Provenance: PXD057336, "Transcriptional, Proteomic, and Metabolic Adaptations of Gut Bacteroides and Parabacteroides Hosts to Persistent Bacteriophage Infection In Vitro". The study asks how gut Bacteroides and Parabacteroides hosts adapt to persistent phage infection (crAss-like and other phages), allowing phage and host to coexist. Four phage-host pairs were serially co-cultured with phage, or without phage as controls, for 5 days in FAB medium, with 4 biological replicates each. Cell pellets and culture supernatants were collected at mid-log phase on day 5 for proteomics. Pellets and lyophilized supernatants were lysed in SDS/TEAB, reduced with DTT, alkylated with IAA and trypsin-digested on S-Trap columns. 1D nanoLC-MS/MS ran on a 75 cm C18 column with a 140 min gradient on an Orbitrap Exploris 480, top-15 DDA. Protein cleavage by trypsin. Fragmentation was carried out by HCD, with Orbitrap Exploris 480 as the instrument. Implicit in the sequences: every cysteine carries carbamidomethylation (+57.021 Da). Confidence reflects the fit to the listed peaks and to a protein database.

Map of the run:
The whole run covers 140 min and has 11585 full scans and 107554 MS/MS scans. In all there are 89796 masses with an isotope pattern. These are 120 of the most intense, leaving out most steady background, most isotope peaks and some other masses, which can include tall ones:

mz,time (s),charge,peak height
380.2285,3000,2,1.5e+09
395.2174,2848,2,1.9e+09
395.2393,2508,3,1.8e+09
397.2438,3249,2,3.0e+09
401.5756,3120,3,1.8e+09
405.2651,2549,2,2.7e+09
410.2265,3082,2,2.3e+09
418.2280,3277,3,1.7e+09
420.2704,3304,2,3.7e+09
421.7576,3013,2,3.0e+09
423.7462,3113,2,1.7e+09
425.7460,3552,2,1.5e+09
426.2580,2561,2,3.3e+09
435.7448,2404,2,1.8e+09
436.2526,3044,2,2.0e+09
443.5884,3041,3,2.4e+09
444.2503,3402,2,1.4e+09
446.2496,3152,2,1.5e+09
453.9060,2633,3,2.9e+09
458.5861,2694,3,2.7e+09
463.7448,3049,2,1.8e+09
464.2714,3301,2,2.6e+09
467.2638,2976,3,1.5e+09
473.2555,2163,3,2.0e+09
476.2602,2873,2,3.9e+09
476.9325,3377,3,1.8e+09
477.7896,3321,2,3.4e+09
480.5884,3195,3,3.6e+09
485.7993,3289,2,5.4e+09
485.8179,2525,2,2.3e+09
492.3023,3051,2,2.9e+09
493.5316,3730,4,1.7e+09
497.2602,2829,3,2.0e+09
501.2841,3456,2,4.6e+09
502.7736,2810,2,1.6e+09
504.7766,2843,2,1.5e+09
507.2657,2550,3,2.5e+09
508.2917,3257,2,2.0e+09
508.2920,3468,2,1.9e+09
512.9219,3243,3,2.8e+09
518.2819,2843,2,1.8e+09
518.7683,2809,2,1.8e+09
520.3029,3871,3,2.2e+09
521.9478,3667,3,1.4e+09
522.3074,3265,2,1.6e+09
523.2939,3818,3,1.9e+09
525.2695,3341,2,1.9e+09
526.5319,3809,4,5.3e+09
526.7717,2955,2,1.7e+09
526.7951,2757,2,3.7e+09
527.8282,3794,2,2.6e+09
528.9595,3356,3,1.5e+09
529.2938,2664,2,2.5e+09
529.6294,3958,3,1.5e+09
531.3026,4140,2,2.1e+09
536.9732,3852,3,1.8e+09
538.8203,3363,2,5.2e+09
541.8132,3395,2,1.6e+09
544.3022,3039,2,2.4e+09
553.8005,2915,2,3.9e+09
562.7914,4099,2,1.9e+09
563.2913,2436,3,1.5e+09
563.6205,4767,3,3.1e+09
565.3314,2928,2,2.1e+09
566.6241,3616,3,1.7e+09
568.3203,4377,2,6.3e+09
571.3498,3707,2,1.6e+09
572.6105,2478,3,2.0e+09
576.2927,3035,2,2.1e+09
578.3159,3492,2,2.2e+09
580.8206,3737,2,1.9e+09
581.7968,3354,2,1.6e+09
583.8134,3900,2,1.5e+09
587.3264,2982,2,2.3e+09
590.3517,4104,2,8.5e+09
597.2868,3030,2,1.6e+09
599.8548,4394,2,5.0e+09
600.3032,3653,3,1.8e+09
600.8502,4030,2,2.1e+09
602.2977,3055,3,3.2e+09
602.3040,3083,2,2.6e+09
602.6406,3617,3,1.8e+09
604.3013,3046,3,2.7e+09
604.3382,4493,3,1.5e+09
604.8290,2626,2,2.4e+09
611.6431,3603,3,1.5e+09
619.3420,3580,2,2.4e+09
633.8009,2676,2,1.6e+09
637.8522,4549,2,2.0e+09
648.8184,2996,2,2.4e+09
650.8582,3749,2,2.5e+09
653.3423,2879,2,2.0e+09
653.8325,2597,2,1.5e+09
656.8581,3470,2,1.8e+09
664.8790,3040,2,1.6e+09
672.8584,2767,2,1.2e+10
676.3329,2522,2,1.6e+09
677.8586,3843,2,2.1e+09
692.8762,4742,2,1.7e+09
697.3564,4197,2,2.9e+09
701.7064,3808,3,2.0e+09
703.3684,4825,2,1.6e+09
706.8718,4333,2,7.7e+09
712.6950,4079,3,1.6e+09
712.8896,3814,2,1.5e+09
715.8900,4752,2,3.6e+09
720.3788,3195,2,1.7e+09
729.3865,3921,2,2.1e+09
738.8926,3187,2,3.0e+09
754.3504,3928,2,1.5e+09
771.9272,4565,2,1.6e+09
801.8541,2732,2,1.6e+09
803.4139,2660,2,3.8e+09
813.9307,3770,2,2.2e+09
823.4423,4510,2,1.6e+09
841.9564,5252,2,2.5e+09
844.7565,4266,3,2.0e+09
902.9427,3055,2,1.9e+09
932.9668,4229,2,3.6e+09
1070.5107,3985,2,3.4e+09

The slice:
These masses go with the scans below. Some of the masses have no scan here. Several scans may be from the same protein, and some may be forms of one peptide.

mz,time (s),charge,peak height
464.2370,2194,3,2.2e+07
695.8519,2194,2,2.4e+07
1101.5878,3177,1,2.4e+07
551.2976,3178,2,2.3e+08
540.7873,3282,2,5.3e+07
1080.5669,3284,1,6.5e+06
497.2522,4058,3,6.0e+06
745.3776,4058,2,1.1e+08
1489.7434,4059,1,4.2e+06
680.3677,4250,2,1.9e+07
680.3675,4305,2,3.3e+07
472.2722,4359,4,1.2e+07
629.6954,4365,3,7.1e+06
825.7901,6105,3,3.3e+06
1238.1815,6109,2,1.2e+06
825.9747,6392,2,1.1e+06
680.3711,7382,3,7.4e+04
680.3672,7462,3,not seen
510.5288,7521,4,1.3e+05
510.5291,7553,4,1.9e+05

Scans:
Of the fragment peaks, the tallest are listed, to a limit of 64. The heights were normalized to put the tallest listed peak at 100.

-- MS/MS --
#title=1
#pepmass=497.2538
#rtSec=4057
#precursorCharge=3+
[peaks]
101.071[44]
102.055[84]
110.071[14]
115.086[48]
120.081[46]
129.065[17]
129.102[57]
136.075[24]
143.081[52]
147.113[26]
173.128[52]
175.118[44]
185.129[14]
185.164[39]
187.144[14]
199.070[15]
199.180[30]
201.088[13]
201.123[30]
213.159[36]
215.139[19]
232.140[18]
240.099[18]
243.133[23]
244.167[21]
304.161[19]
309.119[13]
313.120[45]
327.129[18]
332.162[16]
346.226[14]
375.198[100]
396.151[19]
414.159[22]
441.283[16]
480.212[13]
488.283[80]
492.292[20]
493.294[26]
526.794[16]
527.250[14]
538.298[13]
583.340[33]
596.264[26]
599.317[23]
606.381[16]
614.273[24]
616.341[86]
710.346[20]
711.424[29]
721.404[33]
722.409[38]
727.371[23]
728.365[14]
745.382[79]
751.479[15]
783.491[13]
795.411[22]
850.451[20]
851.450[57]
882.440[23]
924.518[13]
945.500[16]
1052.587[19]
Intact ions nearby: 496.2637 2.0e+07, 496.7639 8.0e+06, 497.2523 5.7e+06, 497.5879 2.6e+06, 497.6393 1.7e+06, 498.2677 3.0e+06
Peaks accounted for:
y1	175.118
y2	304.161
y3	375.198
y4	488.283
y5	616.341
y8	945.500
y5-NH3	599.317
b2-H2O	199.070
b3-H2O	327.129
b4-H2O	414.159
b5-H2O	527.250
b6-H2O	614.273
a1	102.055
p^2+	745.382
immonium Q	101.071
Potential peptides:
1. ESQSISIEQLAER, 99%
Source protein: XRE family transcriptional regulator (DWX27_16470, A0A3E4L2K6, Bacteroides intestinalis)

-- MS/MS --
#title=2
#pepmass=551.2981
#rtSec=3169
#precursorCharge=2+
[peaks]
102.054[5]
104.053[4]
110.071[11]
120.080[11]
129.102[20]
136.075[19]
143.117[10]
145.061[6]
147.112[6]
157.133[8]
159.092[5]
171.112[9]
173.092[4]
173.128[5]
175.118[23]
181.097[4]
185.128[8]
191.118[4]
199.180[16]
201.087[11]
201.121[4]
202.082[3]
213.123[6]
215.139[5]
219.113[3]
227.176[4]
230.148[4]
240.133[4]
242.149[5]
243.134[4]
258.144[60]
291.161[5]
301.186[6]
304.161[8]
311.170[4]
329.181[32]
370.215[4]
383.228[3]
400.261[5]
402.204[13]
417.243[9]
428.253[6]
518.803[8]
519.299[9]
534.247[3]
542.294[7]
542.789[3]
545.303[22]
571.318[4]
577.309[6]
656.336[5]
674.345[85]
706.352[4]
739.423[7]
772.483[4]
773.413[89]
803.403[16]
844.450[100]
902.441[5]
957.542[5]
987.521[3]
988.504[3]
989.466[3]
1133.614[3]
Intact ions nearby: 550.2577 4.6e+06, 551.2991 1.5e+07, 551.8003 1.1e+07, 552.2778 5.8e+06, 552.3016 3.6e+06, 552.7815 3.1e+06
Peaks accounted for:
y1	175.118
y2	304.161
y3	417.243
y4	545.303
y5	674.345
y6	773.413
y7	844.450
y8	957.542
b2	145.061
b3	258.144
b4	329.181
b5	428.253
y5-H2O	656.336
b3-H2O	240.133
b4-H2O	311.170
a3	230.148
a4	301.186
p-H2O^2+	542.294
p-NH3^2+	542.789
int GL-CO	143.117
int LA-CO	157.133
int GL	171.112
int LA	185.128
int IE-CO	215.139
int QI	242.149
int IE	243.134
immonium E	102.054
Potential peptides:
1. SGLAVEQIER, 99%
Source protein: XRE family transcriptional regulator (DWX27_16470, A0A3E4L2K6, Bacteroides intestinalis)

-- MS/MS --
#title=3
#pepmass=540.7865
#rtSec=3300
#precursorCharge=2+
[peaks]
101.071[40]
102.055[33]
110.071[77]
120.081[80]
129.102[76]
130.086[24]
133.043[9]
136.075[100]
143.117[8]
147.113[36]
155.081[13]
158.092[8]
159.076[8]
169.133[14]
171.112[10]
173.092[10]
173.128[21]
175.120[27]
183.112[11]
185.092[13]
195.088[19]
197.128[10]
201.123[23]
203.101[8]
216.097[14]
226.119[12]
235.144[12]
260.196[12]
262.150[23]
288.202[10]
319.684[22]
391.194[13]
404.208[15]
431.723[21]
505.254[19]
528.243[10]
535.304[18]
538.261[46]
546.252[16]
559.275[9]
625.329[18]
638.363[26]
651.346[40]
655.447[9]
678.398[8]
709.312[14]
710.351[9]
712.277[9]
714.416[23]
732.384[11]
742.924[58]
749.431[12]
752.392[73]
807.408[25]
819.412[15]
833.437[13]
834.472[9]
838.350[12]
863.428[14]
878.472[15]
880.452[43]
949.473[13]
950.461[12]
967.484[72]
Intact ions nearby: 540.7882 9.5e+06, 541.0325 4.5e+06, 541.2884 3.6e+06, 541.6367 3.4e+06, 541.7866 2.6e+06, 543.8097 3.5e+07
Peaks accounted for:
y1	175.120
y2	262.150
y3	391.194
y4	538.261
y5	651.346
y6	752.392
y7	880.452
y8	967.484
b2	201.123
y1-NH3	158.092
y7-NH3	863.428
y7-H2O^2+	431.723
y8-H2O	949.473
y8-NH3	950.461
b2-H2O	183.112
a2	173.128
immonium Q	101.071
immonium E	102.055
immonium F	120.081
Potential peptides:
1. ISQTLFESR, 99%
Source protein: Pantothenate synthetase (panC, A0A412P6Q1, Bacteroides intestinalis)

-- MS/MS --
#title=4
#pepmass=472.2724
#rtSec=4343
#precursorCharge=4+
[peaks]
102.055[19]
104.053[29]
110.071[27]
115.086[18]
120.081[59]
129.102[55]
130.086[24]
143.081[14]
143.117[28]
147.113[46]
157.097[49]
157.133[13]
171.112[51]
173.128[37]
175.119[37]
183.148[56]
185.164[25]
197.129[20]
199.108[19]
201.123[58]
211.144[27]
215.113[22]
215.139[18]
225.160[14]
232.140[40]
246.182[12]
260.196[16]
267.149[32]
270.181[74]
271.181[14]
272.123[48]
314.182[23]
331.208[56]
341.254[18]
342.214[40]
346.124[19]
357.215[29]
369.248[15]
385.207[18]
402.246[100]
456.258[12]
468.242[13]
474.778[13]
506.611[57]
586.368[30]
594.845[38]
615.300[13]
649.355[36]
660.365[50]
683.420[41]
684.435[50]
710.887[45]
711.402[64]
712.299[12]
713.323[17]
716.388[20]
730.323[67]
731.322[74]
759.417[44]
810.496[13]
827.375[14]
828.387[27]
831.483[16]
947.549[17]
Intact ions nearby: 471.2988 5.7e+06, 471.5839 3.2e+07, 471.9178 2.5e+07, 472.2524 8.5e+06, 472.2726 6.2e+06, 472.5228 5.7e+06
Peaks accounted for:
y1	147.113
y2	246.182
y7	711.402
y8	810.496
y9	947.549
y12^2+	594.845
y13^2+	660.365
y14^2+	710.887
y15^2+	759.417
y15^3+	506.611
b2	157.097
b3	270.181
b4	369.248
y1-NH3	130.086
y3-H2O	341.254
y4-NH3^2+	215.139
a2	129.102
immonium M	104.053
immonium H	110.071
Potential peptides:
1. VGLVPTMGALHVGHASLVK, 99%
Source protein: Pantothenate synthetase (panC, A0A412P6Q1, Bacteroides intestinalis)
Likely co-fragmented peptide: VGDITEDPIAAVGR (3+, m/z 471.58): y1 175.119, y2 232.140, b3 272.123, y3 331.208, b4 385.207, y4 402.246, y6 586.368, b6 615.300, y7 683.420, b7 730.323, b8 827.375

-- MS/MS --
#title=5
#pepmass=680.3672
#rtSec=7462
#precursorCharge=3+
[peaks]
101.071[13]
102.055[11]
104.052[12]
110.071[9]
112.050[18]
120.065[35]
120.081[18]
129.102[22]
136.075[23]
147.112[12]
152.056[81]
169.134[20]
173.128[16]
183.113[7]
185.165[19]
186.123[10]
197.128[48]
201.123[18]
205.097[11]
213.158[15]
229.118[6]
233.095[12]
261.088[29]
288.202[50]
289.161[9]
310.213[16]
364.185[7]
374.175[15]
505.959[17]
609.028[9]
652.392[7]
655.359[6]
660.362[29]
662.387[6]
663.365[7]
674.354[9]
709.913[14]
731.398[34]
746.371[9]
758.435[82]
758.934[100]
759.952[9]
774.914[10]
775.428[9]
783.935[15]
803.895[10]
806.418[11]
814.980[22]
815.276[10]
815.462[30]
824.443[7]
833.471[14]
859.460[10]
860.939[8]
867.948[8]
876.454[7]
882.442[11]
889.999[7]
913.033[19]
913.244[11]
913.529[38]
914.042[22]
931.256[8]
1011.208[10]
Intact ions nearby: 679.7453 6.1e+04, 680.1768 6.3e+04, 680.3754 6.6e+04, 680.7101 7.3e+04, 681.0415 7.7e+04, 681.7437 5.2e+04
Peaks accounted for:
y2	288.202
y6	660.362
y7	731.398
y8	859.460
y14^2+	783.935
y15^2+	833.471
y16^2+	889.999
b2	261.088
b3	374.175
b7	824.443
b14^2+	775.428
b16^2+	876.454
y14-H2O^2+	774.914
b7-H2O	806.418
b16-NH3^2+	867.948
a2	233.095
p-H2O^3+	674.354
immonium Q	101.071
immonium E	102.055
immonium M	104.052
immonium H	110.071
Potential peptides:
1. MEIVHTIKDLQAGLSDLR, 99%
Source protein: Pantothenate synthetase (panC, A0A412P6Q1, Bacteroides intestinalis)

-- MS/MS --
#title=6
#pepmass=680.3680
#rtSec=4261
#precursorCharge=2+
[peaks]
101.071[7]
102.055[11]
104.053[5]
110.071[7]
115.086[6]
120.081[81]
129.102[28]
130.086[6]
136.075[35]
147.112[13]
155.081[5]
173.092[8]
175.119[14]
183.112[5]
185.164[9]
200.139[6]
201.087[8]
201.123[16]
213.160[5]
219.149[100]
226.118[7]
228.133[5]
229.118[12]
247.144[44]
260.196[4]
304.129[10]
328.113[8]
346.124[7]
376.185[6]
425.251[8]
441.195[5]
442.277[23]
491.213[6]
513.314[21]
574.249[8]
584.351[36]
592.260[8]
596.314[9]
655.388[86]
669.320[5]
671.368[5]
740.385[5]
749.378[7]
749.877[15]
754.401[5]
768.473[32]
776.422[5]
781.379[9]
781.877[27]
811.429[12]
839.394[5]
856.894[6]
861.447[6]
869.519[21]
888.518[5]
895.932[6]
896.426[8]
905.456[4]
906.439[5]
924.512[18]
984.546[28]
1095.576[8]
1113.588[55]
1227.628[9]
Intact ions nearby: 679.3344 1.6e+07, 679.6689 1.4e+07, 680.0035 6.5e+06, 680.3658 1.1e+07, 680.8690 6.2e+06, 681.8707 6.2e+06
Peaks accounted for:
y1	175.119
y4	442.277
y5	513.314
y6	584.351
y7	655.388
y8	768.473
y9	869.519
y10	984.546
y11	1113.588
b2	247.144
b3	376.185
b4	491.213
b5	592.260
y4-NH3	425.251
y11-H2O	1095.576
b5-H2O	574.249
a2	219.149
int PG	155.081
int VE-CO	201.123
int APG	226.118
int VE	229.118
int EDT-H2O	328.113
int EDT	346.124
immonium E	102.055
immonium F	120.081
Potential peptides:
1. FVEDTIAAAPGLR, 99%
Source protein: Pantothenate synthetase (panC, A0A412P6Q1, Bacteroides intestinalis)

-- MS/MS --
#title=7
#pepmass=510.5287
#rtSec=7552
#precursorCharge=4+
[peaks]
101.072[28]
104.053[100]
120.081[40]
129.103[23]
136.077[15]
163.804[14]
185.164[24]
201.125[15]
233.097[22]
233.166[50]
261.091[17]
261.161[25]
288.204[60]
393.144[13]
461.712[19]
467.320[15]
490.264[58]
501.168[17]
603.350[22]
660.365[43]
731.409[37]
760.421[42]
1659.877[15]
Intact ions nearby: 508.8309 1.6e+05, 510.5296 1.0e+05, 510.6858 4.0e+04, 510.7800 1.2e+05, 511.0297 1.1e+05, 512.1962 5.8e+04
Same neutral mass as scan 5, at another charge, but 2 min later. Shared peaks include scan 5's b2, y2, y6 and y7.
Peaks accounted for:
y2	288.204
y4	490.264
y5	603.350
y6	660.365
y7	731.409
b2	261.091
a2	233.097
int LS	201.125
immonium Q	101.072
immonium M	104.053
Potential peptides:
1. MEIVHTIKDLQAGLSDLR, 90%
Source protein: Pantothenate synthetase (panC, A0A412P6Q1, Bacteroides intestinalis)

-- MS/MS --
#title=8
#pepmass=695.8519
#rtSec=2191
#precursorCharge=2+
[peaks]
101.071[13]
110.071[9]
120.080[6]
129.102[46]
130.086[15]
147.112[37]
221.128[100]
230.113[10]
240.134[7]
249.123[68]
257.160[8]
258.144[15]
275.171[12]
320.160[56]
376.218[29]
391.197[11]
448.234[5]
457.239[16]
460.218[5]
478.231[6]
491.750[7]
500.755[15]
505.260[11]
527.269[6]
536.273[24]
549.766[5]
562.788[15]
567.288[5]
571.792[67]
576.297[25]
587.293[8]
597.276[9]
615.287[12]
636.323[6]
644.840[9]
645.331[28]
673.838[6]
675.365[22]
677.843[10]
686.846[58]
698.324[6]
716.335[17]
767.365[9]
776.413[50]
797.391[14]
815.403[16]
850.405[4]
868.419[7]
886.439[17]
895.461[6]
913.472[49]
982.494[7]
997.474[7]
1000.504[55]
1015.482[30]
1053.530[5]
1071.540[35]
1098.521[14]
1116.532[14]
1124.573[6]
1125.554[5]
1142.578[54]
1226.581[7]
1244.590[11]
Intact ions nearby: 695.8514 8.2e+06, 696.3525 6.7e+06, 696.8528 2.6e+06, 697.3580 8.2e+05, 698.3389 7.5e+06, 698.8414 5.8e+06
Peaks accounted for:
y1	147.112
y2	275.171
y3	376.218
y4	505.260
y5	576.297
y6	675.365
y7	776.413
y8	913.472
y8^2+	457.239
y9	1000.504
y9^2+	500.755
y10	1071.540
y10^2+	536.273
y11	1142.578
y11^2+	571.792
y12^2+	645.331
b2	249.123
b3	320.160
b4	391.197
b5	478.231
b6	615.287
b7	716.335
b8	815.403
b9	886.439
b10	1015.482
b11	1116.532
b12	1244.590
y1-H2O	129.102
y1-NH3	130.086
y2-H2O	257.160
y2-NH3	258.144
y8-H2O	895.461
y8-H2O^2+	448.234
y9-H2O	982.494
y9-H2O^2+	491.750
y10-H2O	1053.530
y10-H2O^2+	527.269
y11-H2O	1124.573
y11-NH3	1125.554
y11-H2O^2+	562.788
y12-H2O^2+	636.323
b5-H2O	460.218
b6-H2O	597.276
b7-H2O	698.324
b8-H2O	797.391
b10-H2O	997.474
b11-H2O	1098.521
b11-H2O^2+	549.766
b12-H2O	1226.581
a2	221.128
a6	587.293
p-H2O^2+	686.846
int TQ	230.113
immonium Q	101.071
immonium H	110.071
immonium F	120.080
Potential peptides:
1. TFAASHTVAETQK, 99%
Source protein: Pantothenate synthetase (panC, A0A412P6Q1, Bacteroides intestinalis)

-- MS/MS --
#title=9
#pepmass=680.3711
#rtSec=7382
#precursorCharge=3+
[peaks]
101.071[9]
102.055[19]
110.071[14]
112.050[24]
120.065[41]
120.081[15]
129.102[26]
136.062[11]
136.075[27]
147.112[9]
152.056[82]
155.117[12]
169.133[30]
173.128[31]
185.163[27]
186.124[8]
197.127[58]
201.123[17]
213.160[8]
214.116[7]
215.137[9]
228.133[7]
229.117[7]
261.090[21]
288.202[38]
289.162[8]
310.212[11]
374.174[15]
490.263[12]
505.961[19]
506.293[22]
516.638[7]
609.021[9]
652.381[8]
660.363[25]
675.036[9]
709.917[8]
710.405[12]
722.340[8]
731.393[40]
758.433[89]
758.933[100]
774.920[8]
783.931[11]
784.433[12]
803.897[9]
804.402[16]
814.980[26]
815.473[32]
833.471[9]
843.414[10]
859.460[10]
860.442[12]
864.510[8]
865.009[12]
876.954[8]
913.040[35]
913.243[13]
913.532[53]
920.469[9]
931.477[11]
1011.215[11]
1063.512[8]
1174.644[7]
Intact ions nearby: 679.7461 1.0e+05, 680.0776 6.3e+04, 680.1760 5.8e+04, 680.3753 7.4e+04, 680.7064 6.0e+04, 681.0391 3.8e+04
The same neutral mass as scan 7, at another charge, but 3 min earlier. Shared peaks include that scan's b2, y2, y4, y6 and y7.
Peaks accounted for:
y2	288.202
y4	490.263
y6	660.363
y7	731.393
y8	859.460
y14^2+	783.931
y15^2+	833.471
b2	261.090
b3	374.174
y14-H2O^2+	774.920
immonium Q	101.071
immonium E	102.055
immonium H	110.071
y14^2+ M+1	784.433
Potential peptides:
1. MEIVHTIKDLQAGLSDLR, 90%
Source protein: Pantothenate synthetase (panC, A0A412P6Q1, Bacteroides intestinalis)

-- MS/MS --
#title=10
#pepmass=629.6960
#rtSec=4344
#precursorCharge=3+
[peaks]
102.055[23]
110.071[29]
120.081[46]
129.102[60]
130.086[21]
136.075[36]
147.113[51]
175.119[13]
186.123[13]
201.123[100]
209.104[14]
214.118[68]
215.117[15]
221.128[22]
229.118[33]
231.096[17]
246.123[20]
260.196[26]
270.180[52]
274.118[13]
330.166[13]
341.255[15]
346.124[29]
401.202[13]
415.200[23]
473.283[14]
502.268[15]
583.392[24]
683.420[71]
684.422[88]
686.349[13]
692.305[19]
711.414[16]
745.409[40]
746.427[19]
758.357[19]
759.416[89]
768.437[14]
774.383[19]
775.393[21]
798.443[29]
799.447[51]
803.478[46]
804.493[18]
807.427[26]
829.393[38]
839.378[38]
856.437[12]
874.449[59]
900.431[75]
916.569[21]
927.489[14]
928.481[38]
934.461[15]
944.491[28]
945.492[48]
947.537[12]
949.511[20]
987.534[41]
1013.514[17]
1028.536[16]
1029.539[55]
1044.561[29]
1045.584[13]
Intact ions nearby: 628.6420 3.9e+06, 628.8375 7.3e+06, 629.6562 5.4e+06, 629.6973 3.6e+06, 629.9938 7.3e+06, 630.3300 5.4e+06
Peaks accounted for:
y1	147.113
y7	711.414
y9	947.537
y15^2+	759.416
b3	270.180
y1-NH3	130.086
y3-H2O	341.255
a2	129.102
immonium H	110.071
Potential peptides:
1. VGLVPTMGALHVGHASLVK via the M+1 peak, 85%
Source protein: Pantothenate synthetase (panC, A0A412P6Q1, Bacteroides intestinalis)

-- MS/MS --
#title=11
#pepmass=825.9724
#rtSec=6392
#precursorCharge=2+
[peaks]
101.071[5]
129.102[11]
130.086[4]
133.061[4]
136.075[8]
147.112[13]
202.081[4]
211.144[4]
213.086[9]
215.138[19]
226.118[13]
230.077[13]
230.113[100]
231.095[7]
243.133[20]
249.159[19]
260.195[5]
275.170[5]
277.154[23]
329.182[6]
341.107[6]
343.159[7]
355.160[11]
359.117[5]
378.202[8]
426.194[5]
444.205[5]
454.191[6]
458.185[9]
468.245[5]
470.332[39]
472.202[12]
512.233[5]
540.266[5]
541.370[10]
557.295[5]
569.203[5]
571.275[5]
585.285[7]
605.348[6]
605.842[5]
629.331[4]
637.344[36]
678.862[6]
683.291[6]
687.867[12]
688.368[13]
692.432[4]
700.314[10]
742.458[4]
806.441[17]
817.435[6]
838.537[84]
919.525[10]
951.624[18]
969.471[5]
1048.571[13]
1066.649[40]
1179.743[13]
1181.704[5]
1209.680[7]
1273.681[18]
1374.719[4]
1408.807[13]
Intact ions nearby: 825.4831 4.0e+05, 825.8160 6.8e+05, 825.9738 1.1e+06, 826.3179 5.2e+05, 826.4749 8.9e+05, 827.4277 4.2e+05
Peaks accounted for:
y1	147.112
y2	260.195
y4	470.332
y5	541.370
y8	838.537
y9	951.624
y10	1066.649
y11	1179.743
y13	1408.807
b2	243.133
b4	472.202
b5	585.285
b6	700.314
y1-H2O	129.102
y1-NH3	130.086
b4-H2O	454.191
b6-NH3	683.291
b13-NH3	1374.719
a2	215.138
a3	329.182
a4	444.205
a5	557.295
int NN[+0.9840]-CO	202.081
int LP	211.144
int NN[+0.9840]	230.077
int ENN[+0.9840]-H2O	341.107
int NN[+0.9840]I	343.159
int ENN[+0.9840]	359.117
int NN[+0.9840]ID	458.185
Potential peptides:
1. IENN[+0.9840]IDLPSLAPLIK, 95%
Source protein: XRE family transcriptional regulator (DWX27_16470, A0A3E4L2K6, Bacteroides intestinalis)

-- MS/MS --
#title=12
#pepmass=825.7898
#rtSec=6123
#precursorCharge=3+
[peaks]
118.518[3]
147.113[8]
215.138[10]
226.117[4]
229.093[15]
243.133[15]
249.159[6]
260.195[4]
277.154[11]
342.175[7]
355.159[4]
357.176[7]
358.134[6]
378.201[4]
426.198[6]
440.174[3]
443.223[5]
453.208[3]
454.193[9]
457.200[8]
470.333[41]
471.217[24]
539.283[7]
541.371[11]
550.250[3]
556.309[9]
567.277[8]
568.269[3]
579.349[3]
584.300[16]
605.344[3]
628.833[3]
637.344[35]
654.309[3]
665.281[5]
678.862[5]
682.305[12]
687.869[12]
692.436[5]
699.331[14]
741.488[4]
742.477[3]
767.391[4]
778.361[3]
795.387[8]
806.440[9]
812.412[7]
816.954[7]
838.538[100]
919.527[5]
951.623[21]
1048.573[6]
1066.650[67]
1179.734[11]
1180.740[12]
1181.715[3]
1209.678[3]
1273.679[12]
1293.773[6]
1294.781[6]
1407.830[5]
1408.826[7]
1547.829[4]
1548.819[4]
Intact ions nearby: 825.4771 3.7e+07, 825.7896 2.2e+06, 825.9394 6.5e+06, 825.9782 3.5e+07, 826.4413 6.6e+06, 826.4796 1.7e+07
Relative to scan 11, the neutral mass is about 824.42 Da heavier. The peaks in common include that scan's y1, y2, y4, y5, y8, y9, y10 and y11.
Peaks accounted for:
y1	147.113
y2	260.195
y4	470.333
y5	541.371
y7	741.488
y8	838.538
y9	951.623
y10	1066.650
y11	1179.734
y12	1293.773
y13	1407.830
int IE-CO	215.138
int NN	229.093
int IE	243.133
int NNI	342.175
int VEQ	357.176
int ENN	358.134
int NNID	457.200
int IENN	471.217
int PSLAPL	579.349
y11 M+1	1180.740
y12 M+1	1294.781
y13 M+1	1408.826
Potential peptides:
1. AVEQIERIENNIDLPSLAPLIK, 90%
Source protein: XRE family transcriptional regulator (DWX27_16470, A0A3E4L2K6, Bacteroides intestinalis)

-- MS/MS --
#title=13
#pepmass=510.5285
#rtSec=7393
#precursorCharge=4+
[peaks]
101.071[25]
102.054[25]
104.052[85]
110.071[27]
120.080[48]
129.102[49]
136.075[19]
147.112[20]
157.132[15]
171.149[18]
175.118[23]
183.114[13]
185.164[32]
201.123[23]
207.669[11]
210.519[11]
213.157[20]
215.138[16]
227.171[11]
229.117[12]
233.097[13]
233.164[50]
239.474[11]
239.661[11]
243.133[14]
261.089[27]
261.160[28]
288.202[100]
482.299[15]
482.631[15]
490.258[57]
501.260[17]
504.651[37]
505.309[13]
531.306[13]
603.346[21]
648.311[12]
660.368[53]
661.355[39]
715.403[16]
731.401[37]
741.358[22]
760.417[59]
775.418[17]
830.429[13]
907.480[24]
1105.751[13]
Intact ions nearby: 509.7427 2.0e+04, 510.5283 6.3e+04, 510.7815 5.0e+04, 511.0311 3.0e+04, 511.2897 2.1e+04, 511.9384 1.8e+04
The same precursor as scan 7, but 3 min earlier. The peaks in common include that scan's b2, y2, y4, y5, y6 and y7.
Peaks accounted for:
y1	175.118
y2	288.202
y4	490.258
y5	603.346
y6	660.368
y7	731.401
y13^2+	715.403
b2	261.089
b14^2+	775.418
a2	233.097
immonium Q	101.071
immonium E	102.054
immonium M	104.052
immonium H	110.071
Potential peptides:
1. MEIVHTIKDLQAGLSDLR, 90%
Source protein: Pantothenate synthetase (panC, A0A412P6Q1, Bacteroides intestinalis)

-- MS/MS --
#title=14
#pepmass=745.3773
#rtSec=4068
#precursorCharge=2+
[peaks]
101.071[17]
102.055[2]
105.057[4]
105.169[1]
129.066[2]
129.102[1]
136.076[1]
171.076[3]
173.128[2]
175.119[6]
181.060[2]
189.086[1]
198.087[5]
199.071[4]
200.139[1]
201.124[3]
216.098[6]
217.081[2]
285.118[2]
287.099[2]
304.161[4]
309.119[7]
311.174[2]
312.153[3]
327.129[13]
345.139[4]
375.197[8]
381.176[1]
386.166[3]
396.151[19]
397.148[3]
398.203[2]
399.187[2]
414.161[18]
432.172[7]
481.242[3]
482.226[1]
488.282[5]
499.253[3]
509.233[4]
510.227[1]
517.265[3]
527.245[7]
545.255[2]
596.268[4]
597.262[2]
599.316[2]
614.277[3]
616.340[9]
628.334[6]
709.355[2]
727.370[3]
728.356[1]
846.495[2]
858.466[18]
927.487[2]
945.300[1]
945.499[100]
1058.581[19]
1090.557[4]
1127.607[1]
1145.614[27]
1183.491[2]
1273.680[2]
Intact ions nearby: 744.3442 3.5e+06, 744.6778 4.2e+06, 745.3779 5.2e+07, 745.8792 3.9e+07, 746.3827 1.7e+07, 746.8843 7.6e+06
Same neutral mass as scan 1, at another charge and at about the same time. The peaks in common include scan 1's y1, y2, y3, y4, y5 and y8.
Peaks accounted for:
y1	175.119
y2	304.161
y3	375.197
y4	488.282
y5	616.340
y7	858.466
y8	945.499
y9	1058.581
y10	1145.614
y11	1273.680
b2	217.081
b3	345.139
b4	432.172
b5	545.255
y5-NH3	599.316
y8-H2O	927.487
y10-H2O	1127.607
y11-H2O^2+	628.334
b2-H2O	199.071
b3-H2O	327.129
b4-H2O	414.161
b5-H2O	527.245
b6-H2O	614.277
a1	102.055
a2	189.086
int SI-CO	173.128
int SQ-H2O	198.087
int SI	201.124
int SQ	216.098
immonium Q	101.071
Potential peptides:
1. ESQSISIEQLAER, 99%
Source protein: XRE family transcriptional regulator (DWX27_16470, A0A3E4L2K6, Bacteroides intestinalis)

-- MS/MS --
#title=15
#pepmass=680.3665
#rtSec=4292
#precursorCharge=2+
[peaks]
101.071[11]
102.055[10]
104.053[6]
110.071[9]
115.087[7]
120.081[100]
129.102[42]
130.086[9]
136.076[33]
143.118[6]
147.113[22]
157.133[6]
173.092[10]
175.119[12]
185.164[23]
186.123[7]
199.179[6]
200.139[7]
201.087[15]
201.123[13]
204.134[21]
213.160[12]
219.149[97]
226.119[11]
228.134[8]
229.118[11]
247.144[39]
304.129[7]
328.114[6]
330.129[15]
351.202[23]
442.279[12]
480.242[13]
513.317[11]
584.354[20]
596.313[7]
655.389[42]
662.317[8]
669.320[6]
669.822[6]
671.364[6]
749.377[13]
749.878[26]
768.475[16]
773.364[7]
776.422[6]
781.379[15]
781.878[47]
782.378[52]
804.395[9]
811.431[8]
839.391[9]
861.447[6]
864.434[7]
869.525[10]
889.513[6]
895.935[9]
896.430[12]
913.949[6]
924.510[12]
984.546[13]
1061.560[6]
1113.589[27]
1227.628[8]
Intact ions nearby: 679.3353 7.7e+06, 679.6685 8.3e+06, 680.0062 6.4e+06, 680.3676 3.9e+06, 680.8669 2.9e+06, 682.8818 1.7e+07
The same precursor as scan 6. Recurring here: scan 6's y4, y5, y6, y7, y8, y9, y10 and y11.
Peaks accounted for:
y1	175.119
y4	442.279
y5	513.317
y6	584.354
y7	655.389
y8	768.475
y9	869.525
y10	984.546
y11	1113.589
b2	247.144
a2	219.149
p-H2O^2+	671.364
int APG	226.119
immonium E	102.055
immonium F	120.081
Potential peptides:
1. FVEDTIAAAPGLR, 99%
Source protein: Pantothenate synthetase (panC, A0A412P6Q1, Bacteroides intestinalis)

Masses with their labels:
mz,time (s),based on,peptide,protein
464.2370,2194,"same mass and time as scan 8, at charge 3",TFAASHTVAETQK,panC
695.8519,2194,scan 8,TFAASHTVAETQK,panC
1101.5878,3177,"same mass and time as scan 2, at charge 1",SGLAVEQIER,XRE family transcriptional regulator (A0A3E4L2K6)
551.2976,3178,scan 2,SGLAVEQIER,XRE family transcriptional regulator (A0A3E4L2K6)
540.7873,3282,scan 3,ISQTLFESR,panC
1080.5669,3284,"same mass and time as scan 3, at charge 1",ISQTLFESR,panC
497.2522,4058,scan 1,ESQSISIEQLAER,XRE family transcriptional regulator (A0A3E4L2K6)
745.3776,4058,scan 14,ESQSISIEQLAER,XRE family transcriptional regulator (A0A3E4L2K6)
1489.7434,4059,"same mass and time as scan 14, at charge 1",ESQSISIEQLAER,XRE family transcriptional regulator (A0A3E4L2K6)
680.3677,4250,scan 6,FVEDTIAAAPGLR,panC
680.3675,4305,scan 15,FVEDTIAAAPGLR,panC
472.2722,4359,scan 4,VGLVPTMGALHVGHASLVK,panC
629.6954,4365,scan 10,VGLVPTMGALHVGHASLVK via the M+1 peak,panC
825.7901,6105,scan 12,AVEQIERIENNIDLPSLAPLIK,XRE family transcriptional regulator (A0A3E4L2K6)
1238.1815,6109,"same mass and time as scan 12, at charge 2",AVEQIERIENNIDLPSLAPLIK,XRE family transcriptional regulator (A0A3E4L2K6)
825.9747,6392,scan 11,IENN[+0.9840]IDLPSLAPLIK,XRE family transcriptional regulator (A0A3E4L2K6)
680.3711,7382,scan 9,MEIVHTIKDLQAGLSDLR,panC
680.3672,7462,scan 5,MEIVHTIKDLQAGLSDLR,panC
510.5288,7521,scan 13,MEIVHTIKDLQAGLSDLR,panC
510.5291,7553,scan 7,MEIVHTIKDLQAGLSDLR,panC

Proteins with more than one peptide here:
- Scans 1, 2, 11, 12 and 14: 4 peptides of XRE family transcriptional regulator (DWX27_16470, A0A3E4L2K6, Bacteroides intestinalis). These scans cover residues 16-53 of its 191 residues.
- Scans 3, 4, 5, 6, 7, 8, 9, 10, 13 and 15: 5 peptides of Pantothenate synthetase (panC, A0A412P6Q1, Bacteroides intestinalis). These scans cover residues 1-18, 24-42 and 202-236 of its 281 residues.